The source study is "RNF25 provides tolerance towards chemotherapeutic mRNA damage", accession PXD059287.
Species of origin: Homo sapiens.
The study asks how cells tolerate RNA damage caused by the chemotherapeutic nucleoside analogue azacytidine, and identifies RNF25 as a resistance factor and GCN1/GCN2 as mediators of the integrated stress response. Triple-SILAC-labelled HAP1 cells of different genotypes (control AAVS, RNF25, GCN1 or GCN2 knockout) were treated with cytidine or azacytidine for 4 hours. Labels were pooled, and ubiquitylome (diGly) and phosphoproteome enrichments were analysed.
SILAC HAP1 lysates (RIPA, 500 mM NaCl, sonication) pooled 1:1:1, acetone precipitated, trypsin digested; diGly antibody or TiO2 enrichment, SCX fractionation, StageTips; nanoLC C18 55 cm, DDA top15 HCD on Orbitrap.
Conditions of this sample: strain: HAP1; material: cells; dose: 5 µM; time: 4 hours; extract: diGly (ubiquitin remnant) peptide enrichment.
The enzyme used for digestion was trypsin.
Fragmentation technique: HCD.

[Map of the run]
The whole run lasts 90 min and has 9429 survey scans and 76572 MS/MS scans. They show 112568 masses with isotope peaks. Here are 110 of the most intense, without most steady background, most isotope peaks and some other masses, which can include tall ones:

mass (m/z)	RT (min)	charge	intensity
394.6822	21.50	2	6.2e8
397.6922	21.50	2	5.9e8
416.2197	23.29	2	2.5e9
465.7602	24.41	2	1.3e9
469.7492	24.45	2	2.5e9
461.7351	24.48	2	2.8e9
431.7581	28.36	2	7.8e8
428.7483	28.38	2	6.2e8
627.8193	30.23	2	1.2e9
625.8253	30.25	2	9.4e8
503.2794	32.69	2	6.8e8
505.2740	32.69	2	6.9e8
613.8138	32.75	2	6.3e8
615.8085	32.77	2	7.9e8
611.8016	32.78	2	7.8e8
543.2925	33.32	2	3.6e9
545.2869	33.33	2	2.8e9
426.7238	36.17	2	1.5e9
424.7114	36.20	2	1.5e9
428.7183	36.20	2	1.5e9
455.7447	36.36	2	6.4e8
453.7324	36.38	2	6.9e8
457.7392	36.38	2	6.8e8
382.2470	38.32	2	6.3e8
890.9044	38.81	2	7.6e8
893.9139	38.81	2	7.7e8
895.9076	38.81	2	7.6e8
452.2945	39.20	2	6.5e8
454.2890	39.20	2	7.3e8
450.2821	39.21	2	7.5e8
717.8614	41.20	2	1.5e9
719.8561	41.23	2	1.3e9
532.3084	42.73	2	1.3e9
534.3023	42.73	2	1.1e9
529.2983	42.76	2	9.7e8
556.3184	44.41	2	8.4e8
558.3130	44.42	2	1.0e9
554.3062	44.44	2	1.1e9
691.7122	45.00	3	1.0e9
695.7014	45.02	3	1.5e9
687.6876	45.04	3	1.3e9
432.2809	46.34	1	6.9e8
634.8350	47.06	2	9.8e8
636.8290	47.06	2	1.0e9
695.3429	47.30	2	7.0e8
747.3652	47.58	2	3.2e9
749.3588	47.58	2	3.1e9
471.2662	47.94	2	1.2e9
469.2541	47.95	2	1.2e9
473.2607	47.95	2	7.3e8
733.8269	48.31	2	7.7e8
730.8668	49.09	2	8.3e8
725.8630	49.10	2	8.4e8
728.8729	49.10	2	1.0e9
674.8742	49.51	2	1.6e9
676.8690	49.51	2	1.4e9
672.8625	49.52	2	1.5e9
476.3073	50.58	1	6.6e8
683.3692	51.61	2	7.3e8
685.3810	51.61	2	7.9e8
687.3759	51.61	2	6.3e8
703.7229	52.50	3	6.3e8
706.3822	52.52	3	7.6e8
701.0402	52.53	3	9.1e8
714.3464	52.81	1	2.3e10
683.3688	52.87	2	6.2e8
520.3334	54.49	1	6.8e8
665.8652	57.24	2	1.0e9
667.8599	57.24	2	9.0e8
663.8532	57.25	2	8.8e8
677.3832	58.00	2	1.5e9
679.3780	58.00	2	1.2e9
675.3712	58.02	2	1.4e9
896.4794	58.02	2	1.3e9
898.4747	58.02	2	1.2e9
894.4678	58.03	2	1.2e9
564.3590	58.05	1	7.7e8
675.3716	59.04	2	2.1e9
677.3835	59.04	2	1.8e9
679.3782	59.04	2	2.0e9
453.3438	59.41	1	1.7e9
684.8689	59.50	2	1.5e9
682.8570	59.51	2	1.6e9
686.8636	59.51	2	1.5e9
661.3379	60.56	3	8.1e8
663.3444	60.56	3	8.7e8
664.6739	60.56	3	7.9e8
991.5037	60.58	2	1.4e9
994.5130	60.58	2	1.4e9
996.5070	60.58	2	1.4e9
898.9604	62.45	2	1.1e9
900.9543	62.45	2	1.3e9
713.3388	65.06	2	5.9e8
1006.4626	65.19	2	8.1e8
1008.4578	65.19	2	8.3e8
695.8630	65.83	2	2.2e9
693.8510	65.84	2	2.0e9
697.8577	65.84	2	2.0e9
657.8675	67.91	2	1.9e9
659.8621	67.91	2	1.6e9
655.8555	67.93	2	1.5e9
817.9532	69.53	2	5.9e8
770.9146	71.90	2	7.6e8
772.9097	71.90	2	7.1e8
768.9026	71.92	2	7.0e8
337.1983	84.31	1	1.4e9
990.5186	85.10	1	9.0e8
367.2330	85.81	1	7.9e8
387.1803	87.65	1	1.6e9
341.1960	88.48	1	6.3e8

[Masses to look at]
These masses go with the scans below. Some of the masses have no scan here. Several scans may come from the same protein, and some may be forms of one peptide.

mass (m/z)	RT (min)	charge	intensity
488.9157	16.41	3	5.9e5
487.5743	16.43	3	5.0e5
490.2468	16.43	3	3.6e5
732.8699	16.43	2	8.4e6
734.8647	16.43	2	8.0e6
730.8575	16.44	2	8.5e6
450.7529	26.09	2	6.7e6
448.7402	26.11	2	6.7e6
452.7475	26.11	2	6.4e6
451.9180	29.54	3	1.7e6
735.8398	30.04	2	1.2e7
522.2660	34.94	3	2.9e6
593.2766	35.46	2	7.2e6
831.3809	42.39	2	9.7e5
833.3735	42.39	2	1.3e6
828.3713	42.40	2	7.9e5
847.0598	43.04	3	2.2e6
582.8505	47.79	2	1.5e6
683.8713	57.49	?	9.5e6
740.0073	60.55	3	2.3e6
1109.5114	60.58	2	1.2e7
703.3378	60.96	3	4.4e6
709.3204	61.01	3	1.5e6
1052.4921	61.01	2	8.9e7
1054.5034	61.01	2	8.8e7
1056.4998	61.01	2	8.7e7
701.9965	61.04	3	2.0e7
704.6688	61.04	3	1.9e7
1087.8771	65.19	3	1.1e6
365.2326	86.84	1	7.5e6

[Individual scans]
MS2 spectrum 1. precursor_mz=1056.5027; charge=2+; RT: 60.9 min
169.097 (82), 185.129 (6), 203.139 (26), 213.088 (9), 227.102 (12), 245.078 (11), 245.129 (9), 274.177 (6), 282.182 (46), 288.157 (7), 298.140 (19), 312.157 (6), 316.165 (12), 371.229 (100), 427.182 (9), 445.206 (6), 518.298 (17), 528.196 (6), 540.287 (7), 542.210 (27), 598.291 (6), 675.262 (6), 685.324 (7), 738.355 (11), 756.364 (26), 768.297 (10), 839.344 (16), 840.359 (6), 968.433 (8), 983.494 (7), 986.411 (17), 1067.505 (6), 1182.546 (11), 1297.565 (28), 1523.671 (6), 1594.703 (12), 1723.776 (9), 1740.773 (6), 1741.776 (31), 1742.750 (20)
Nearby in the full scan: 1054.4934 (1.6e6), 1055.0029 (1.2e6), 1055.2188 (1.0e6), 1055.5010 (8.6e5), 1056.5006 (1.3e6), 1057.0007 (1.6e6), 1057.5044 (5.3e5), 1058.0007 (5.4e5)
Labelled peaks: 203.139 -> y(2), 274.177 -> y(3), 371.229 -> y(4), 518.298 -> y(5), 598.291 -> b(6), 685.324 -> b(7), 756.364 -> b(8), 968.433 -> b(10), 1067.505 -> b(11), 1182.546 -> b(12), 1297.565 -> b(13), 1523.671 -> b(15), 1594.703 -> b(16), 1741.776 -> b(17), 185.129 -> y(2)-H2O, 738.355 -> b(8)-H2O, 1723.776 -> b(17)-H2O, 169.097 -> internal-AP, 213.088 -> internal-PD, 227.102 -> internal-PE, 245.129 -> internal-FP, 282.182 -> internal-PAL, 298.140 -> internal-PEA, 312.157 -> internal-PDV, 316.165 -> internal-AFP, 427.182 -> internal-PDVD, 445.206 -> internal-PEAF, 542.210 -> internal-PDVDD
Best match: TDK[+8.0142]SSASAPDVDDPEAFPALA [99%]

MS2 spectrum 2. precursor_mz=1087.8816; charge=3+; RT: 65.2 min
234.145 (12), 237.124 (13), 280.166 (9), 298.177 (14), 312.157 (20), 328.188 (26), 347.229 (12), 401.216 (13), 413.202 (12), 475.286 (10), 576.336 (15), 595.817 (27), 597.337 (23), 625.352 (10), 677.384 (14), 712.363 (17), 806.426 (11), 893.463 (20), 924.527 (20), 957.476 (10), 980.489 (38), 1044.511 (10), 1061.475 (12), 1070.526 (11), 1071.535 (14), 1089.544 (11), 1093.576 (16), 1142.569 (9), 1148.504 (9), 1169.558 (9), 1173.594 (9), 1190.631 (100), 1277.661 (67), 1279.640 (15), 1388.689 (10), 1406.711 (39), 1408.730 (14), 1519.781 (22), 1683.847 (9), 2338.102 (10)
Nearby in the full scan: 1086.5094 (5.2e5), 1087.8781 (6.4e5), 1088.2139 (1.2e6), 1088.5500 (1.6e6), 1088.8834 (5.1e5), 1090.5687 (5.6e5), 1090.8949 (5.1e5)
Labelled peaks: 234.145 -> y(2), 347.229 -> y(3), 475.286 -> y(4), 576.336 -> y(5), 677.384 -> y(6), 806.426 -> y(7), 893.463 -> y(8), 980.489 -> y(9), 1093.576 -> y(10), 1190.631 -> y(11), 595.817 -> y(11) 2+, 1277.661 -> y(12), 1406.711 -> y(13), 1519.781 -> y(14), 2338.102 -> y(21), 1169.558 -> y(21) 2+, 328.188 -> b(3), 625.352 -> b(6), 924.527 -> b(8), 1173.594 -> y(11)-NH3, 1388.689 -> y(13)-H2O, 280.166 -> internal-PVT-H2O, 298.177 -> internal-PVT, 312.157 -> internal-DPV, 401.216 -> internal-TGK[+114.0429], 413.202 -> internal-DPVT, 597.337 -> internal-PVTGK[+114.0429]
Best match: VIDPVTGK[+114.0429]PC[+125.0477]AGTTYLESPLSSETTQLSK [90%]

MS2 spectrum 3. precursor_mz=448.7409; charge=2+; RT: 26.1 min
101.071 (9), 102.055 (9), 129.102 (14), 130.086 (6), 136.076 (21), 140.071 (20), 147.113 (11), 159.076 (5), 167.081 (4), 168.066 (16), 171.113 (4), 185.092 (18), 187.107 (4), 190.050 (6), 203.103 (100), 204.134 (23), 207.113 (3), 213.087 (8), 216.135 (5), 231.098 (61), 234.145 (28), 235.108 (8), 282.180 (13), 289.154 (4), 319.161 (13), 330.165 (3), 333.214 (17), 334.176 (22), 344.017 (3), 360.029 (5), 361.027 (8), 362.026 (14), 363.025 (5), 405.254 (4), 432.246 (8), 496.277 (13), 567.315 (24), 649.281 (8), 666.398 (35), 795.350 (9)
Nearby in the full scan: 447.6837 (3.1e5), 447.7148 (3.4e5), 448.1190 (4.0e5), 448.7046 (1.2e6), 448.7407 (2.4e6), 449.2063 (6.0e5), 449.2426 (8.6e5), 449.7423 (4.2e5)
Labelled peaks: 147.113 -> y(1), 234.145 -> y(2), 333.214 -> y(3), 496.277 -> y(4), 567.315 -> y(5), 231.098 -> b(2), 330.165 -> b(3), 129.102 -> y(1)-H2O, 130.086 -> y(1)-NH3, 216.135 -> y(2)-H2O, 213.087 -> b(2)-H2O, 203.103 -> a(2), 171.113 -> internal-VA, 187.107 -> internal-VS, 207.113 -> internal-AY-CO, 235.108 -> internal-AY, 334.176 -> internal-VAY, 102.055 -> imm. E, 136.076 -> imm. Y
Best match: TEVAYVSK [99%]

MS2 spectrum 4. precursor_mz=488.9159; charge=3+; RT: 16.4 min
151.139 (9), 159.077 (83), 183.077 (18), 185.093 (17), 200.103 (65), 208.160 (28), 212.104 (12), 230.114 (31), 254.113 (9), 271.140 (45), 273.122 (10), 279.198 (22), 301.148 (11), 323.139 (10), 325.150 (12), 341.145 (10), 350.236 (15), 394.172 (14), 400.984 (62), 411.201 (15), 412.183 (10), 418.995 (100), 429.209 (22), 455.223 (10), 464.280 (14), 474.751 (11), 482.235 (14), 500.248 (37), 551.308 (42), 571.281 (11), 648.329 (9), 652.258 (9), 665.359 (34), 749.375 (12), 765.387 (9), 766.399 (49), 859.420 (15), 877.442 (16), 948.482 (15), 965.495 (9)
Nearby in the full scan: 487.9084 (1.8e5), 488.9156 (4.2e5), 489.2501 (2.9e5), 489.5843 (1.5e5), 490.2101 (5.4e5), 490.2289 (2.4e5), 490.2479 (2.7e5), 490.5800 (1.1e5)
Labelled peaks: 151.139 -> y(1), 208.160 -> y(2), 279.198 -> y(3), 350.236 -> y(4), 464.280 -> y(5), 551.308 -> y(6), 665.359 -> y(7), 766.399 -> y(8), 965.495 -> y(10), 159.077 -> b(2), 230.114 -> b(3), 429.209 -> b(5), 500.248 -> b(6), 571.281 -> b(7), 648.329 -> y(7)-NH3, 749.375 -> y(8)-NH3, 877.442 -> y(9)-NH3, 948.482 -> y(10)-NH3, 212.104 -> b(3)-H2O, 341.145 -> b(4)-NH3, 411.201 -> b(5)-H2O, 412.183 -> b(5)-NH3, 482.235 -> b(6)-H2O, 200.103 -> internal-AQ, 271.140 -> internal-AAQ, 273.122 -> internal-SNA
Best match: SAAQAAAQTNSNAAGK[+4.0251] [99%]

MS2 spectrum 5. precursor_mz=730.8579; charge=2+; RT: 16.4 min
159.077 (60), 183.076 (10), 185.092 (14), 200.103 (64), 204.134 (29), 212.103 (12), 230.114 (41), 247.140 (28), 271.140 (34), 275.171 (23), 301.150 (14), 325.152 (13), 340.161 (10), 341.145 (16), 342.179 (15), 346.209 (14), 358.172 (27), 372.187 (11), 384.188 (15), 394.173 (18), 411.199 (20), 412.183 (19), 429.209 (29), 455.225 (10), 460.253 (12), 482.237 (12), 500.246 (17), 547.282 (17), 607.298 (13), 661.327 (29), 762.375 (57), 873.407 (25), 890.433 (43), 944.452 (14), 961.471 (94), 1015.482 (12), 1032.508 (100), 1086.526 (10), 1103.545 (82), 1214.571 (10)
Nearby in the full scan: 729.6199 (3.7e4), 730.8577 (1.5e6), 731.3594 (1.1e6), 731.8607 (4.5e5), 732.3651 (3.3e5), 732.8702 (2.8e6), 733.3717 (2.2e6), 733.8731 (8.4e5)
Against scan 4, the neutral mass is about 4.02 Da lighter. The peaks in common include scan 4's b(2), b(3), b(5) and b(6). Shifted by that mass: that scan's y(2) to 204.134, y(3) to 275.171, y(4) to 346.209, y(5) to 460.253, y(6) to 547.282.
Labelled peaks: 204.134 -> y(2), 275.171 -> y(3), 346.209 -> y(4), 460.253 -> y(5), 547.282 -> y(6), 661.327 -> y(7), 762.375 -> y(8), 890.433 -> y(9), 961.471 -> y(10), 1032.508 -> y(11), 1103.545 -> y(12), 159.077 -> b(2), 230.114 -> b(3), 358.172 -> b(4), 429.209 -> b(5), 500.246 -> b(6), 873.407 -> y(9)-NH3, 944.452 -> y(10)-NH3, 1015.482 -> y(11)-NH3, 1086.526 -> y(12)-NH3, 1214.571 -> y(13)-NH3, 607.298 -> y(13)-H2O 2+, 212.103 -> b(3)-H2O, 340.161 -> b(4)-H2O, 341.145 -> b(4)-NH3, 411.199 -> b(5)-H2O, 412.183 -> b(5)-NH3, 482.237 -> b(6)-H2O, 200.103 -> internal-AQ, 271.140 -> internal-AAQ, 301.150 -> internal-AQT, 342.179 -> internal-AAQA, 372.187 -> internal-AAQT
Best match: SAAQAAAQTNSNAAGK [99%]

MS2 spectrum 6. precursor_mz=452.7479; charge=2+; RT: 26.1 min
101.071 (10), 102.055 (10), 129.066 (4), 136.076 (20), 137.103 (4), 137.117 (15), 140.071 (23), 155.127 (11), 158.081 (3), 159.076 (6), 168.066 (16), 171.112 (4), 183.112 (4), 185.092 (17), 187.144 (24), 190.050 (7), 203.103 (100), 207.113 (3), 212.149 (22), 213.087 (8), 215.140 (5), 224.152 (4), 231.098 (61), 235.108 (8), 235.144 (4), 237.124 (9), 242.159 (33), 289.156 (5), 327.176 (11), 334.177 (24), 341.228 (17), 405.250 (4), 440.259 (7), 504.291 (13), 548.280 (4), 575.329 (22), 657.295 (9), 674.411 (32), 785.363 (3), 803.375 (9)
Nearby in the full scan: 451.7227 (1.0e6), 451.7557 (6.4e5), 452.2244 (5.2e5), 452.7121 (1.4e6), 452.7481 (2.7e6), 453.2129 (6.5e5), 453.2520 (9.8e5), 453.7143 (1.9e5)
Against scan 3, this peptide measures about 8.01 Da heavier. Recurring here: that scan's b(2). Shifted by that mass: scan 3's y(1) to 155.127, y(2) to 242.159, y(3) to 341.228, y(4) to 504.291, y(5) to 575.329.
Labelled peaks: 155.127 -> y(1), 242.159 -> y(2), 341.228 -> y(3), 504.291 -> y(4), 575.329 -> y(5), 231.098 -> b(2), 137.117 -> y(1)-H2O, 224.152 -> y(2)-H2O, 213.087 -> b(2)-H2O, 203.103 -> a(2), 171.112 -> internal-VA, 207.113 -> internal-AY-CO, 235.108 -> internal-AY, 334.177 -> internal-VAY, 102.055 -> imm. E, 136.076 -> imm. Y
Best match: TEVAYVSK[+8.0142] [99%]

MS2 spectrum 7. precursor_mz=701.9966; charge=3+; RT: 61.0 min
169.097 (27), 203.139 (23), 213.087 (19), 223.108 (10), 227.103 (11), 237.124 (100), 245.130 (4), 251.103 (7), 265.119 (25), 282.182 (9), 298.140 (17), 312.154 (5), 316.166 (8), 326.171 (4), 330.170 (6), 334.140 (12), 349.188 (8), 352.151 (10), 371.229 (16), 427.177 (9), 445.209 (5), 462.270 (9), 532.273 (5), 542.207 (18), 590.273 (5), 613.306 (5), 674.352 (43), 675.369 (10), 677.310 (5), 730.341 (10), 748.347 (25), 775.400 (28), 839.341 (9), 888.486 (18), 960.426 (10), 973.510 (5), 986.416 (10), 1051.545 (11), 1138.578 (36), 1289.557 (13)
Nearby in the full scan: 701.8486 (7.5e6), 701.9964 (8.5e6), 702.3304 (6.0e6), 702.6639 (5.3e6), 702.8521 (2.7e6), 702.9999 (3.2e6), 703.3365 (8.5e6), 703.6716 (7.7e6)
Against scan 1, the neutral mass is about 8.02 Da lighter. Shared peaks include scan 1's y(2) and y(4). Moved by the same mass: that scan's b(6) to 590.273, b(7) to 677.310, b(8) to 748.347, b(10) to 960.426, b(13) to 1289.557.
Labelled peaks: 203.139 -> y(2), 371.229 -> y(4), 590.273 -> b(6), 677.310 -> b(7), 748.347 -> b(8), 960.426 -> b(10), 1289.557 -> b(13), 730.341 -> b(8)-H2O
Best match: TDKSSASAPDVDDPEAFPALA [90%]

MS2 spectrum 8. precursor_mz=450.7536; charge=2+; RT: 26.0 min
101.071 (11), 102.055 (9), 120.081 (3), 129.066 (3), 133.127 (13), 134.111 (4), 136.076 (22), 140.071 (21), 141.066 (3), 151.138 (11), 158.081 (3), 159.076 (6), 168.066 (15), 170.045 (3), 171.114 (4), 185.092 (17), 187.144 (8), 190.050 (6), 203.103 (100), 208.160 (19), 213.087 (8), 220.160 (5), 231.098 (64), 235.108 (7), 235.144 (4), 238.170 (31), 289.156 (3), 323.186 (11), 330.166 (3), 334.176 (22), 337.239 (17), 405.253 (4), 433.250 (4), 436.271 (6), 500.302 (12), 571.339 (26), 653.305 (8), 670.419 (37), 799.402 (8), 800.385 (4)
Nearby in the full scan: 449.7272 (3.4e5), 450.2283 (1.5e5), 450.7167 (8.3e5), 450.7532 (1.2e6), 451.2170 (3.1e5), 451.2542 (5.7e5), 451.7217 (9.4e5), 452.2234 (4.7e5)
Relative to scan 3, this peptide measures about 4.03 Da heavier. Shared peaks include scan 3's b(2) and b(3). Moved by the same mass: scan 3's y(1) to 151.138, y(2) to 238.170, y(3) to 337.239, y(4) to 500.302, y(5) to 571.339.
Labelled peaks: 151.138 -> y(1), 238.170 -> y(2), 337.239 -> y(3), 500.302 -> y(4), 571.339 -> y(5), 231.098 -> b(2), 330.166 -> b(3), 133.127 -> y(1)-H2O, 134.111 -> y(1)-NH3, 220.160 -> y(2)-H2O, 213.087 -> b(2)-H2O, 203.103 -> a(2), 171.114 -> internal-VA, 235.108 -> internal-AY, 334.176 -> internal-VAY, 102.055 -> imm. E, 136.076 -> imm. Y
Best match: TEVAYVSK[+4.0251] [99%]

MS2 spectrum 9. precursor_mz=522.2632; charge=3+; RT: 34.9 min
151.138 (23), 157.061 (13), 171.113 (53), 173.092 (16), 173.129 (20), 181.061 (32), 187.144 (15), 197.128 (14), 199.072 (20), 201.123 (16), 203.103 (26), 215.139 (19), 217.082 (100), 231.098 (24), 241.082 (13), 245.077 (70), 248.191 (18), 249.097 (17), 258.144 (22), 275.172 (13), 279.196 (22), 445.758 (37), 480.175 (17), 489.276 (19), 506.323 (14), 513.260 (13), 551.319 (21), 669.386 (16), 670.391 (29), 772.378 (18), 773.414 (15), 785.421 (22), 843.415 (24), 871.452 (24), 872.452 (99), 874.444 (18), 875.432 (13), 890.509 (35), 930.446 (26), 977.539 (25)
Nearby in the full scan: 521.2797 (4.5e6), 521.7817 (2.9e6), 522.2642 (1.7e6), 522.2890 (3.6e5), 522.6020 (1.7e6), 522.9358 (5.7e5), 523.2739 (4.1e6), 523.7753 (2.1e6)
Labelled peaks: 275.172 -> y(2), 551.319 -> y(4), 890.509 -> y(6), 445.758 -> y(6) 2+, 977.539 -> y(7), 489.276 -> y(7) 2+, 245.077 -> b(2), 258.144 -> y(2)-NH3, 217.082 -> a(2)
Best match: DELTESPK[+114.0429]YIQK [90%]

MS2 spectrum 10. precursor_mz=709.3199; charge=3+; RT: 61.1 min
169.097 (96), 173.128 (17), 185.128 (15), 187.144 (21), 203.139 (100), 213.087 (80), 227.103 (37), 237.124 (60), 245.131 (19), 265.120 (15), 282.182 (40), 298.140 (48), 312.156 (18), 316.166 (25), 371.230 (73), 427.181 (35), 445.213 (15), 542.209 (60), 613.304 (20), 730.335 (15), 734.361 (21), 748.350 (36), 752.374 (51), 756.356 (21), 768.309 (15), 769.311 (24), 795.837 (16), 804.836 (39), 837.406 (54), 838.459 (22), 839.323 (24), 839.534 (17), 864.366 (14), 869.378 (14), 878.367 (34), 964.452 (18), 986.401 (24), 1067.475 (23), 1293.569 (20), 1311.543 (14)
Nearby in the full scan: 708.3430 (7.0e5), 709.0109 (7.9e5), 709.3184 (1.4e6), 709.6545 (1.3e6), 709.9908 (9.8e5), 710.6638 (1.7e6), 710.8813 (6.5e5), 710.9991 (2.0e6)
Labelled peaks: 203.139 -> y(2), 371.230 -> y(4), 1067.475 -> y(10), 748.350 -> b(8), 1311.543 -> b(13), 769.311 -> b(15) 2+, 804.836 -> b(16) 2+, 878.367 -> b(17) 2+, 185.128 -> y(2)-H2O, 730.335 -> b(8)-H2O, 795.837 -> b(16)-H2O 2+, 869.378 -> b(17)-H2O 2+, 282.182 -> internal-PAL, 298.140 -> internal-PEA, 312.156 -> internal-PDV, 316.166 -> internal-AFP
Best match: TDKSSASAPDVDDPEAFPALA with a sodium ion in place of a proton (+21.982 Da); the site is not settled [40%]

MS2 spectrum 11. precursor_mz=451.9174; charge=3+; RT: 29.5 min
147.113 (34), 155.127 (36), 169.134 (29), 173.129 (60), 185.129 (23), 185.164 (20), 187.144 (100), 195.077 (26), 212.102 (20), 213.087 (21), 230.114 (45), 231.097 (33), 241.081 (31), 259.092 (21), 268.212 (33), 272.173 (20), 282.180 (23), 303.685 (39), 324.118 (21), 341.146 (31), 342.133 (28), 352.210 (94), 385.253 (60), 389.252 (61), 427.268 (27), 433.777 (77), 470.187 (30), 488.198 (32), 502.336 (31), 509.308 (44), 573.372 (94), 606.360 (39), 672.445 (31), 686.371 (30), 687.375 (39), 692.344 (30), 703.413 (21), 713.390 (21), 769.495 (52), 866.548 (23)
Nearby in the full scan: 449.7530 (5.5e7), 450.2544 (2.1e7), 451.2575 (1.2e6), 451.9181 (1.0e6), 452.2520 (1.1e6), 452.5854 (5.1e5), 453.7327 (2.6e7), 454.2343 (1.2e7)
Labelled peaks: 147.113 -> y(1), 389.252 -> y(2), 502.336 -> y(3), 573.372 -> y(4), 672.445 -> y(5), 769.495 -> y(6), 385.253 -> y(6) 2+, 866.548 -> y(7), 433.777 -> y(7) 2+, 259.092 -> b(2), 488.198 -> b(4), 241.081 -> b(2)-H2O, 342.133 -> b(3)-H2O, 470.187 -> b(4)-H2O, 231.097 -> a(2), 185.129 -> internal-AL, 212.102 -> internal-TQ-H2O, 230.114 -> internal-TQ, 427.268 -> internal-ALK[+114.0429]
Best match: EETQPPVALK[+114.0429]K [98%]

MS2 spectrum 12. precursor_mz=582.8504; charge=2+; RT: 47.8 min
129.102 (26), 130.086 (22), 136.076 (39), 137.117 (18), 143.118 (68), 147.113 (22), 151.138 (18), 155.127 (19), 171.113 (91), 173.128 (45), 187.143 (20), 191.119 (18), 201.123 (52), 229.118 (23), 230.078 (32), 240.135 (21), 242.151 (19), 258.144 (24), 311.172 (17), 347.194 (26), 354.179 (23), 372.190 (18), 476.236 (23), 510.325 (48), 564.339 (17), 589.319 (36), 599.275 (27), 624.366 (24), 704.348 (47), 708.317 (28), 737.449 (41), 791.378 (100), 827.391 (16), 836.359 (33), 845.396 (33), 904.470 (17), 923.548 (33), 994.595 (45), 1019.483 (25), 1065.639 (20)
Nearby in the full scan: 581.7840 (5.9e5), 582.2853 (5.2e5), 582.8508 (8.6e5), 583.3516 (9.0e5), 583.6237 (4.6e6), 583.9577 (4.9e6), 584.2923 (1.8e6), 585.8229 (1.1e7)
Labelled peaks: none made
Best match: unidentified

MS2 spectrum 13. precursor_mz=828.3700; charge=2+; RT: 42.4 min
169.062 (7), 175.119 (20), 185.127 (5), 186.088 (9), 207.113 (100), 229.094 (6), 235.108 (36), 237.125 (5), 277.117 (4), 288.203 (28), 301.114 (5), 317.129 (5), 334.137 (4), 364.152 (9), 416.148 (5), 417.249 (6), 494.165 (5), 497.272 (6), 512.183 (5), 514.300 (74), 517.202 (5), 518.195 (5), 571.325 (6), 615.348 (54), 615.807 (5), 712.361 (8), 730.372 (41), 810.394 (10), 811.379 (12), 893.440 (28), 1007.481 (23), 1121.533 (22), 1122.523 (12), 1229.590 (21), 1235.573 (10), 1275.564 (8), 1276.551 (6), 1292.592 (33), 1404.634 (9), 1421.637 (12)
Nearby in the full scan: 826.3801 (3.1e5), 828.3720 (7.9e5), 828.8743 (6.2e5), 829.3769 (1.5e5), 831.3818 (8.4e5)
Labelled peaks: 175.119 -> y(1), 288.203 -> y(2), 417.249 -> y(3), 514.300 -> y(4), 615.348 -> y(5), 730.372 -> y(6), 893.440 -> y(7), 1007.481 -> y(8), 1121.533 -> y(9), 1235.573 -> y(10), 1292.592 -> y(11), 1421.637 -> y(12), 235.108 -> b(2), 364.152 -> b(3), 497.272 -> y(4)-NH3, 712.361 -> y(6)-H2O, 1275.564 -> y(11)-NH3, 517.202 -> b(5)-H2O, 518.195 -> b(5)-NH3, 207.113 -> a(2), 229.094 -> internal-NN, 277.117 -> internal-FE, 301.114 -> internal-EGN
Best match: SFEGNNNYDTPELR [99%]

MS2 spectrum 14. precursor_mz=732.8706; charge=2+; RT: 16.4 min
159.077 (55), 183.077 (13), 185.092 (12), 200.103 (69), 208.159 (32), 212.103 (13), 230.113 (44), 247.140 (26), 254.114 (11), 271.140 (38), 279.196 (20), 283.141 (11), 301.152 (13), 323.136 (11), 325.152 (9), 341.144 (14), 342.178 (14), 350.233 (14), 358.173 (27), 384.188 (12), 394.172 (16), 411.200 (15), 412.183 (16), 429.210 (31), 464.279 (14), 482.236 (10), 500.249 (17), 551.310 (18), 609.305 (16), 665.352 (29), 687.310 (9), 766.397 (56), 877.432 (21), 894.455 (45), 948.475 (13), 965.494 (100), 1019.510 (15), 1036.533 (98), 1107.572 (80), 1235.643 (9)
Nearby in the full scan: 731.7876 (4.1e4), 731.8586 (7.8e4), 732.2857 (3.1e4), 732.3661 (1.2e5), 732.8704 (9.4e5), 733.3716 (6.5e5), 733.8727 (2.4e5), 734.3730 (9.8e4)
The same neutral mass as scan 4, in a different charge state and at about the same time. Shared peaks include that scan's y(2), y(3), y(4), y(5), y(6), y(7), y(8) and y(10).
Labelled peaks: 208.159 -> y(2), 279.196 -> y(3), 350.233 -> y(4), 464.279 -> y(5), 551.310 -> y(6), 665.352 -> y(7), 766.397 -> y(8), 894.455 -> y(9), 965.494 -> y(10), 1036.533 -> y(11), 1107.572 -> y(12), 159.077 -> b(2), 230.113 -> b(3), 358.173 -> b(4), 429.210 -> b(5), 500.249 -> b(6), 877.432 -> y(9)-NH3, 948.475 -> y(10)-NH3, 1019.510 -> y(11)-NH3, 212.103 -> b(3)-H2O, 341.144 -> b(4)-NH3, 411.200 -> b(5)-H2O, 412.183 -> b(5)-NH3, 482.236 -> b(6)-H2O, 200.103 -> internal-AQ, 271.140 -> internal-AAQ, 283.141 -> internal-AQT-H2O, 301.152 -> internal-AQT, 342.178 -> internal-AAQA
Best match: SAAQAAAQTNSNAAGK[+4.0251] [99%]

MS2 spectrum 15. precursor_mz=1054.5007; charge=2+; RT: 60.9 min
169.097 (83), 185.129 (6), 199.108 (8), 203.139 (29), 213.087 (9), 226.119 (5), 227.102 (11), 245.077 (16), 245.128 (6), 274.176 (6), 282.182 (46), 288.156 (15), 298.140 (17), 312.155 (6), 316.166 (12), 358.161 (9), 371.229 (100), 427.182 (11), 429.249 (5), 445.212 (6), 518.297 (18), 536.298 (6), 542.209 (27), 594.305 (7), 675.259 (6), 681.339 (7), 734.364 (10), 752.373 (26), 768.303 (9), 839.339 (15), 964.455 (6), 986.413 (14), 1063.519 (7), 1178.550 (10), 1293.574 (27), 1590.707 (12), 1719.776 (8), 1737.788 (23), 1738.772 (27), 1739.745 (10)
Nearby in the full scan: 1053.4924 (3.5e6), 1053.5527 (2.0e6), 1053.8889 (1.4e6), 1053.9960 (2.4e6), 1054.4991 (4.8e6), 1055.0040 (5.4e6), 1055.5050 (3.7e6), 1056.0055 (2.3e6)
Compared with scan 7, the neutral mass is about 4.02 Da heavier. Recurring here: that scan's y(2) and y(4). Shifted by that mass: scan 7's b(6) to 594.305, b(7) to 681.339, b(8) to 752.373, b(10) to 964.455, b(13) to 1293.574.
Labelled peaks: 203.139 -> y(2), 274.176 -> y(3), 371.229 -> y(4), 518.297 -> y(5), 594.305 -> b(6), 681.339 -> b(7), 752.373 -> b(8), 964.455 -> b(10), 1063.519 -> b(11), 1178.550 -> b(12), 1293.574 -> b(13), 1590.707 -> b(16), 1737.788 -> b(17), 185.129 -> y(2)-H2O, 734.364 -> b(8)-H2O, 1719.776 -> b(17)-H2O, 169.097 -> internal-AP, 199.108 -> internal-PE-CO, 213.087 -> internal-PD, 227.102 -> internal-PE, 245.128 -> internal-FP, 282.182 -> internal-PAL, 298.140 -> internal-PEA, 312.155 -> internal-PDV, 316.166 -> internal-AFP, 427.182 -> internal-PDVD, 429.249 -> internal-FPAL, 445.212 -> internal-PEAF, 542.209 -> internal-PDVDD
Best match: TDK[+4.0251]SSASAPDVDDPEAFPALA [99%]

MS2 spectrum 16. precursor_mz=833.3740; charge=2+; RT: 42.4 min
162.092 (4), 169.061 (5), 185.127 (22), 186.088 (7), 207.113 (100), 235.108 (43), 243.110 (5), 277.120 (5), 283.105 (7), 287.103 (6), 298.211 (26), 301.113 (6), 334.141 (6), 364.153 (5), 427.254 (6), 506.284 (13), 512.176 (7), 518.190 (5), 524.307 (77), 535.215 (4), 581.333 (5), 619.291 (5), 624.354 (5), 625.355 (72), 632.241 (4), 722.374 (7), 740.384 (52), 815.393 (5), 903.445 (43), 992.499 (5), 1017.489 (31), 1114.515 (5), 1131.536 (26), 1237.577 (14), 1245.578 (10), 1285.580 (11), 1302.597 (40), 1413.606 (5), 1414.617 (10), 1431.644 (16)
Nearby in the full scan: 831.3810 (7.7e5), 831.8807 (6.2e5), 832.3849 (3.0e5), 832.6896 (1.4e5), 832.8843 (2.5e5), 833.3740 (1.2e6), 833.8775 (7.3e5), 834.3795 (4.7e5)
Relative to scan 13, this peptide measures about 10.01 Da heavier. Recurring here: scan 13's b(2) and b(3). Shifted by that mass: that scan's y(1) to 185.127, y(2) to 298.211, y(3) to 427.254, y(4) to 524.307, y(5) to 625.355.
Labelled peaks: 185.127 -> y(1), 298.211 -> y(2), 427.254 -> y(3), 524.307 -> y(4), 625.355 -> y(5), 740.384 -> y(6), 903.445 -> y(7), 1017.489 -> y(8), 1131.536 -> y(9), 1245.578 -> y(10), 1302.597 -> y(11), 1431.644 -> y(12), 235.108 -> b(2), 364.153 -> b(3), 535.215 -> b(5), 722.374 -> y(6)-H2O, 1114.515 -> y(9)-NH3, 1285.580 -> y(11)-NH3, 1414.617 -> y(12)-NH3, 518.190 -> b(5)-NH3, 207.113 -> a(2), 277.120 -> internal-FE, 283.105 -> internal-EGN-H2O, 301.113 -> internal-EGN, 334.141 -> internal-FEG
Best match: SFEGNNNYDTPELR[+10.0083] [99%]

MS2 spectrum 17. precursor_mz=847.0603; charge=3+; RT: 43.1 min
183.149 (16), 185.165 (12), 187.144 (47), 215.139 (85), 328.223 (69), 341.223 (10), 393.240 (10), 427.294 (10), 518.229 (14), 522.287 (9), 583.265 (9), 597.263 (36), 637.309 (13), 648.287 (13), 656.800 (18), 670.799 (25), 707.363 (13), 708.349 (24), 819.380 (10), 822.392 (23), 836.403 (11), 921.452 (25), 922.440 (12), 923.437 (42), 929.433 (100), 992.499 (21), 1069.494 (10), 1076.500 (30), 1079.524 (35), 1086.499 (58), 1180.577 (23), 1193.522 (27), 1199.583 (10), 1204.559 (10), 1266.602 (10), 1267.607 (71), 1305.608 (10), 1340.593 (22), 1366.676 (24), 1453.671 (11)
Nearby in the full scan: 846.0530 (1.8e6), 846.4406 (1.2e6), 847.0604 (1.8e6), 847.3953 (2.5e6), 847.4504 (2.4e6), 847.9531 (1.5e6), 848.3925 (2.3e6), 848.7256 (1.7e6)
Labelled peaks: 393.240 -> y(3), 522.287 -> y(4), 637.309 -> y(5), 708.349 -> y(6), 836.403 -> y(7), 923.437 -> y(8), 1086.499 -> y(9), 1199.583 -> y(10), 1193.522 -> b(12), 597.263 -> b(12) 2+, 1340.593 -> b(13), 670.799 -> b(13) 2+, 1453.671 -> b(14), 819.380 -> y(7)-NH3
Best match: TGPIQDHTGDGNFIYSQADENQK[+4.0251] [90%]

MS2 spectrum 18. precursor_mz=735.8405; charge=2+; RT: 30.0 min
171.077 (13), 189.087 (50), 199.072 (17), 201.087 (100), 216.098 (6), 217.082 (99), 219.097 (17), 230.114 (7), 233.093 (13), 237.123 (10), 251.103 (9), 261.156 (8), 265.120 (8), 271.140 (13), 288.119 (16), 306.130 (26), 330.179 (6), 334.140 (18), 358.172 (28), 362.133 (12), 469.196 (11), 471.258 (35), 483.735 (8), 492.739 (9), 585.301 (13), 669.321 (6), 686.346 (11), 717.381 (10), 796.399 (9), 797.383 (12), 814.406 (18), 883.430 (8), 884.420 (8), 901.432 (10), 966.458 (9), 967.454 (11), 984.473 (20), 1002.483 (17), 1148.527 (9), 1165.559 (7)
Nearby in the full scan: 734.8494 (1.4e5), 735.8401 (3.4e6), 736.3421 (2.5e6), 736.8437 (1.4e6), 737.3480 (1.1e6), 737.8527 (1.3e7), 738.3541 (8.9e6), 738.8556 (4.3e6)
Labelled peaks: 219.097 -> y(2), 306.130 -> y(3), 469.196 -> y(4), 358.172 -> b(2), 471.258 -> b(3), 585.301 -> b(4), 686.346 -> b(5), 814.406 -> b(6), 901.432 -> b(7), 1002.483 -> b(8), 1165.559 -> b(9), 201.087 -> y(2)-H2O, 288.119 -> y(3)-H2O, 669.321 -> b(5)-NH3, 796.399 -> b(6)-H2O, 797.383 -> b(6)-NH3, 883.430 -> b(7)-H2O, 884.420 -> b(7)-NH3, 984.473 -> b(8)-H2O, 492.739 -> b(8)-H2O 2+, 1148.527 -> b(9)-NH3, 330.179 -> a(2), 171.077 -> internal-ST-H2O, 189.087 -> internal-ST, 199.072 -> internal-SE-H2O, 216.098 -> internal-NT, 217.082 -> internal-SE, 230.114 -> internal-TQ, 233.093 -> internal-YS-H2O, 237.123 -> internal-TY-CO, 251.103 -> internal-YS, 265.120 -> internal-TY
Best match: DK[+114.0429]LNTQSTYSEA [99%]

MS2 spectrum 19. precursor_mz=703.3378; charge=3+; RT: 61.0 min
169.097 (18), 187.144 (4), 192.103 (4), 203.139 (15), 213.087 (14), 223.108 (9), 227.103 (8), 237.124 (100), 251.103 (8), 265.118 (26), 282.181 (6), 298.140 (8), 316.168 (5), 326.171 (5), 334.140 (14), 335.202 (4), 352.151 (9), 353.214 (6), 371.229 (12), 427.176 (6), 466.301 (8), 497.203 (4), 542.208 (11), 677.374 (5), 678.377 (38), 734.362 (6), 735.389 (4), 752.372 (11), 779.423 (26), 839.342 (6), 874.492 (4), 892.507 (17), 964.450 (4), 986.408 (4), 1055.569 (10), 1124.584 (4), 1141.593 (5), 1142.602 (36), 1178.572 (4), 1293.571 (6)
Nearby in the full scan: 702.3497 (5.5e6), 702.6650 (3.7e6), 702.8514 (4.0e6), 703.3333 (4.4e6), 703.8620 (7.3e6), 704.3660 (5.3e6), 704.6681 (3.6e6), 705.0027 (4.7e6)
The same neutral mass as scan 15, in a different charge state and at about the same time. The peaks in common include that scan's b(8), b(10), b(13), y(2) and y(4).
Labelled peaks: 203.139 -> y(2), 371.229 -> y(4), 752.372 -> b(8), 964.450 -> b(10), 1293.571 -> b(13), 734.362 -> b(8)-H2O
Best match: TDK[+4.0251]SSASAPDVDDPEAFPALA [90%]

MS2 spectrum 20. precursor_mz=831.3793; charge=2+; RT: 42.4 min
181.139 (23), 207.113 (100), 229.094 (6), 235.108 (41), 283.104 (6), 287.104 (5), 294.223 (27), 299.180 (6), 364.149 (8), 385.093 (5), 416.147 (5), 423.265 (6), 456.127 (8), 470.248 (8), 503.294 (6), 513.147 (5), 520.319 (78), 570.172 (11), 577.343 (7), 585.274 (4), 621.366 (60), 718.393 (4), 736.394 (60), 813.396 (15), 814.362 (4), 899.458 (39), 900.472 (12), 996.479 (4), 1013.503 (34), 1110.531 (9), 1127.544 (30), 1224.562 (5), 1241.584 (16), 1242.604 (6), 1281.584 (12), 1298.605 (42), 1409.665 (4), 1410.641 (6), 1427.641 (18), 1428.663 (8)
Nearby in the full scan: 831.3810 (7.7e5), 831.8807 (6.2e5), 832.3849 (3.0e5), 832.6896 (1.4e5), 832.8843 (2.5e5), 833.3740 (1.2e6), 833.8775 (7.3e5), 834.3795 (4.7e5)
Against scan 13, the neutral mass is about 6.02 Da heavier. Shared peaks include scan 13's b(2) and b(3). Shifted by that mass: scan 13's y(1) to 181.139, y(2) to 294.223, y(3) to 423.265, y(4) to 520.319, y(5) to 621.366.
Labelled peaks: 181.139 -> y(1), 294.223 -> y(2), 423.265 -> y(3), 520.319 -> y(4), 621.366 -> y(5), 736.394 -> y(6), 899.458 -> y(7), 1013.503 -> y(8), 1127.544 -> y(9), 1241.584 -> y(10), 1298.605 -> y(11), 1427.641 -> y(12), 235.108 -> b(2), 364.149 -> b(3), 503.294 -> y(4)-NH3, 996.479 -> y(8)-NH3, 1224.562 -> y(10)-NH3, 1281.584 -> y(11)-NH3, 207.113 -> a(2), 229.094 -> internal-NN
Best match: SFEGNNNYDTPELR[+6.0201] [99%]

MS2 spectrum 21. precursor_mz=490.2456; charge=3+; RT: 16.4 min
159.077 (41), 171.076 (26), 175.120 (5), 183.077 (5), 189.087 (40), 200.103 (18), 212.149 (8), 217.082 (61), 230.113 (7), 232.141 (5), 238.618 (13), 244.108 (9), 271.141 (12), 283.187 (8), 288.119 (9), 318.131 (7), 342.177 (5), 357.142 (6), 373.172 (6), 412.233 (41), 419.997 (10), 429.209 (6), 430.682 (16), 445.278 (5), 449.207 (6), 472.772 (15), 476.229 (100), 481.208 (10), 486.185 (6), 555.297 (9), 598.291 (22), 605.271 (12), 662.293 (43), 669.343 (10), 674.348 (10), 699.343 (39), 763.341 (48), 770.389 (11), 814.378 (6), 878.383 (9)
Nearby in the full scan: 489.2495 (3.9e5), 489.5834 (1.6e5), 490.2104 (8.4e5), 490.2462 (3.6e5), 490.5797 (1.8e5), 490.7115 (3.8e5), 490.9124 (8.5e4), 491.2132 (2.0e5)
Against scan 5, the neutral mass is about 8.01 Da heavier. The peaks in common include that scan's b(2), b(3) and b(5). Shifted by that mass: scan 5's y(2) to 212.149, y(3) to 283.187, y(6) to 555.297, y(7) to 669.343, y(8) to 770.389.
Labelled peaks: 212.149 -> y(2), 283.187 -> y(3), 555.297 -> y(6), 669.343 -> y(7), 770.389 -> y(8), 159.077 -> b(2), 230.113 -> b(3), 429.209 -> b(5), 699.343 -> b(8)
Best match: SAAQAAAQTNSNAAGK[+8.0142] [99%]

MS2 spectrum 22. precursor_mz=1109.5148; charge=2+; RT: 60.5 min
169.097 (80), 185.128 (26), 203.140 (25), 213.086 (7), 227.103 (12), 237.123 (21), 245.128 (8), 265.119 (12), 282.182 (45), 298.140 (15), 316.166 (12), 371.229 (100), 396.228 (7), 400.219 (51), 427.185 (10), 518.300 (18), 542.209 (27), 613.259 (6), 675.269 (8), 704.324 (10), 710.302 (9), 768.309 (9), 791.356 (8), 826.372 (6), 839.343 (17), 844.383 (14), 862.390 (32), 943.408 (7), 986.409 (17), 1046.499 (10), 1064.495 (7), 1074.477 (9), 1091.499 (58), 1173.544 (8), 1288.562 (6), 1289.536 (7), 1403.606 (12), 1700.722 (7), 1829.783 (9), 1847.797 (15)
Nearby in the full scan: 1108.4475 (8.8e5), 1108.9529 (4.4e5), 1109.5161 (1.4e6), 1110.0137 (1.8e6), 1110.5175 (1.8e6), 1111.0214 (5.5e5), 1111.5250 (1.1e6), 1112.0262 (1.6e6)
Compared with scan 7, this peptide measures about 114.05 Da heavier. The peaks in common include that scan's y(2) and y(4). Moved by the same mass: that scan's b(6) to 704.324, b(7) to 791.356, b(8) to 862.390, b(10) to 1074.477, b(13) to 1403.606.
Labelled peaks: 203.140 -> y(2), 371.229 -> y(4), 518.300 -> y(5), 704.324 -> b(6), 791.356 -> b(7), 862.390 -> b(8), 1074.477 -> b(10), 1173.544 -> b(11), 1288.562 -> b(12), 1403.606 -> b(13), 1700.722 -> b(16), 1847.797 -> b(17), 185.128 -> y(2)-H2O, 844.383 -> b(8)-H2O, 1829.783 -> b(17)-H2O, 282.182 -> internal-PAL, 298.140 -> internal-PEA, 316.166 -> internal-AFP, 427.185 -> internal-PDVD, 542.209 -> internal-PDVDD
Best match: TDK[+114.0429]SSASAPDVDDPEAFPALA [99%]

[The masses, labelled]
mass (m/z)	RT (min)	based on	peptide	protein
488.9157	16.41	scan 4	SAAQAAAQTNSNAAGK[+4.0251]	SERBP1
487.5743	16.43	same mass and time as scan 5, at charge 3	SAAQAAAQTNSNAAGK	SERBP1
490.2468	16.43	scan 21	SAAQAAAQTNSNAAGK[+8.0142]	SERBP1
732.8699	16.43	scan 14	SAAQAAAQTNSNAAGK[+4.0251]	SERBP1
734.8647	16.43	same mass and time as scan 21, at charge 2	SAAQAAAQTNSNAAGK[+8.0142]	SERBP1
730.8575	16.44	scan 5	SAAQAAAQTNSNAAGK	SERBP1
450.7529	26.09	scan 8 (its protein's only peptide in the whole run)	TEVAYVSK[+4.0251]	CLP1 (rests on one peptide)
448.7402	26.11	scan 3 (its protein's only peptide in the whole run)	TEVAYVSK	CLP1 (rests on one peptide)
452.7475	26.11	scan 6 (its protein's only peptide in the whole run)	TEVAYVSK[+8.0142]	CLP1 (rests on one peptide)
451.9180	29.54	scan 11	EETQPPVALK[+114.0429]K	SERBP1
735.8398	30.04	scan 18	DK[+114.0429]LNTQSTYSEA	NRP1
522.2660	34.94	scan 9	DELTESPK[+114.0429]YIQK	SERBP1
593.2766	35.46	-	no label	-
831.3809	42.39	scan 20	SFEGNNNYDTPELR[+6.0201]	NRP1
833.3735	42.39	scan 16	SFEGNNNYDTPELR[+10.0083]	NRP1
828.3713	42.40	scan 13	SFEGNNNYDTPELR	NRP1
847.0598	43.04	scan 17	TGPIQDHTGDGNFIYSQADENQK[+4.0251]	NRP1
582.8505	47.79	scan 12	no label	-
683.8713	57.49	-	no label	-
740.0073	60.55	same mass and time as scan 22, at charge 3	TDK[+114.0429]SSASAPDVDDPEAFPALA	SERBP1
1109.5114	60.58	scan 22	TDK[+114.0429]SSASAPDVDDPEAFPALA	SERBP1
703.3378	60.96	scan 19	TDK[+4.0251]SSASAPDVDDPEAFPALA	SERBP1
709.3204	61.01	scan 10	TDKSSASAPDVDDPEAFPALA plus a sodium ion in place of a proton (+21.982 Da), site not determined (only a guess)	SERBP1, if the peptide is right
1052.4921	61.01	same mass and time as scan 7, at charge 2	TDKSSASAPDVDDPEAFPALA	SERBP1
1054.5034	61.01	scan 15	TDK[+4.0251]SSASAPDVDDPEAFPALA	SERBP1
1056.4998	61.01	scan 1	TDK[+8.0142]SSASAPDVDDPEAFPALA	SERBP1
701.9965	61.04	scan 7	TDKSSASAPDVDDPEAFPALA	SERBP1
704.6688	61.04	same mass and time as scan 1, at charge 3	TDK[+8.0142]SSASAPDVDDPEAFPALA	SERBP1
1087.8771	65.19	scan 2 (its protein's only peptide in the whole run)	VIDPVTGK[+114.0429]PC[+125.0477]AGTTYLESPLSSETTQLSK	MRPS17 (rests on one peptide)
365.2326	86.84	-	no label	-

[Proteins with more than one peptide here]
- Scans 1, 4, 5, 7, 9, 11, 14, 15, 19, 21 and 22: 4 peptides of SERPINE1 mRNA-binding protein 1 (SERBP1, Q8NC51). These scans cover residues 53-68, 93-103, 229-240 and 388-408 of its 408 residues. Scan 10 may belong here too.
- Scans 13, 16, 17, 18 and 20: 3 peptides of Neuropilin-1 (NRP1, O14786). These scans cover residues 539-552, 680-702 and 912-923 of its 923 residues.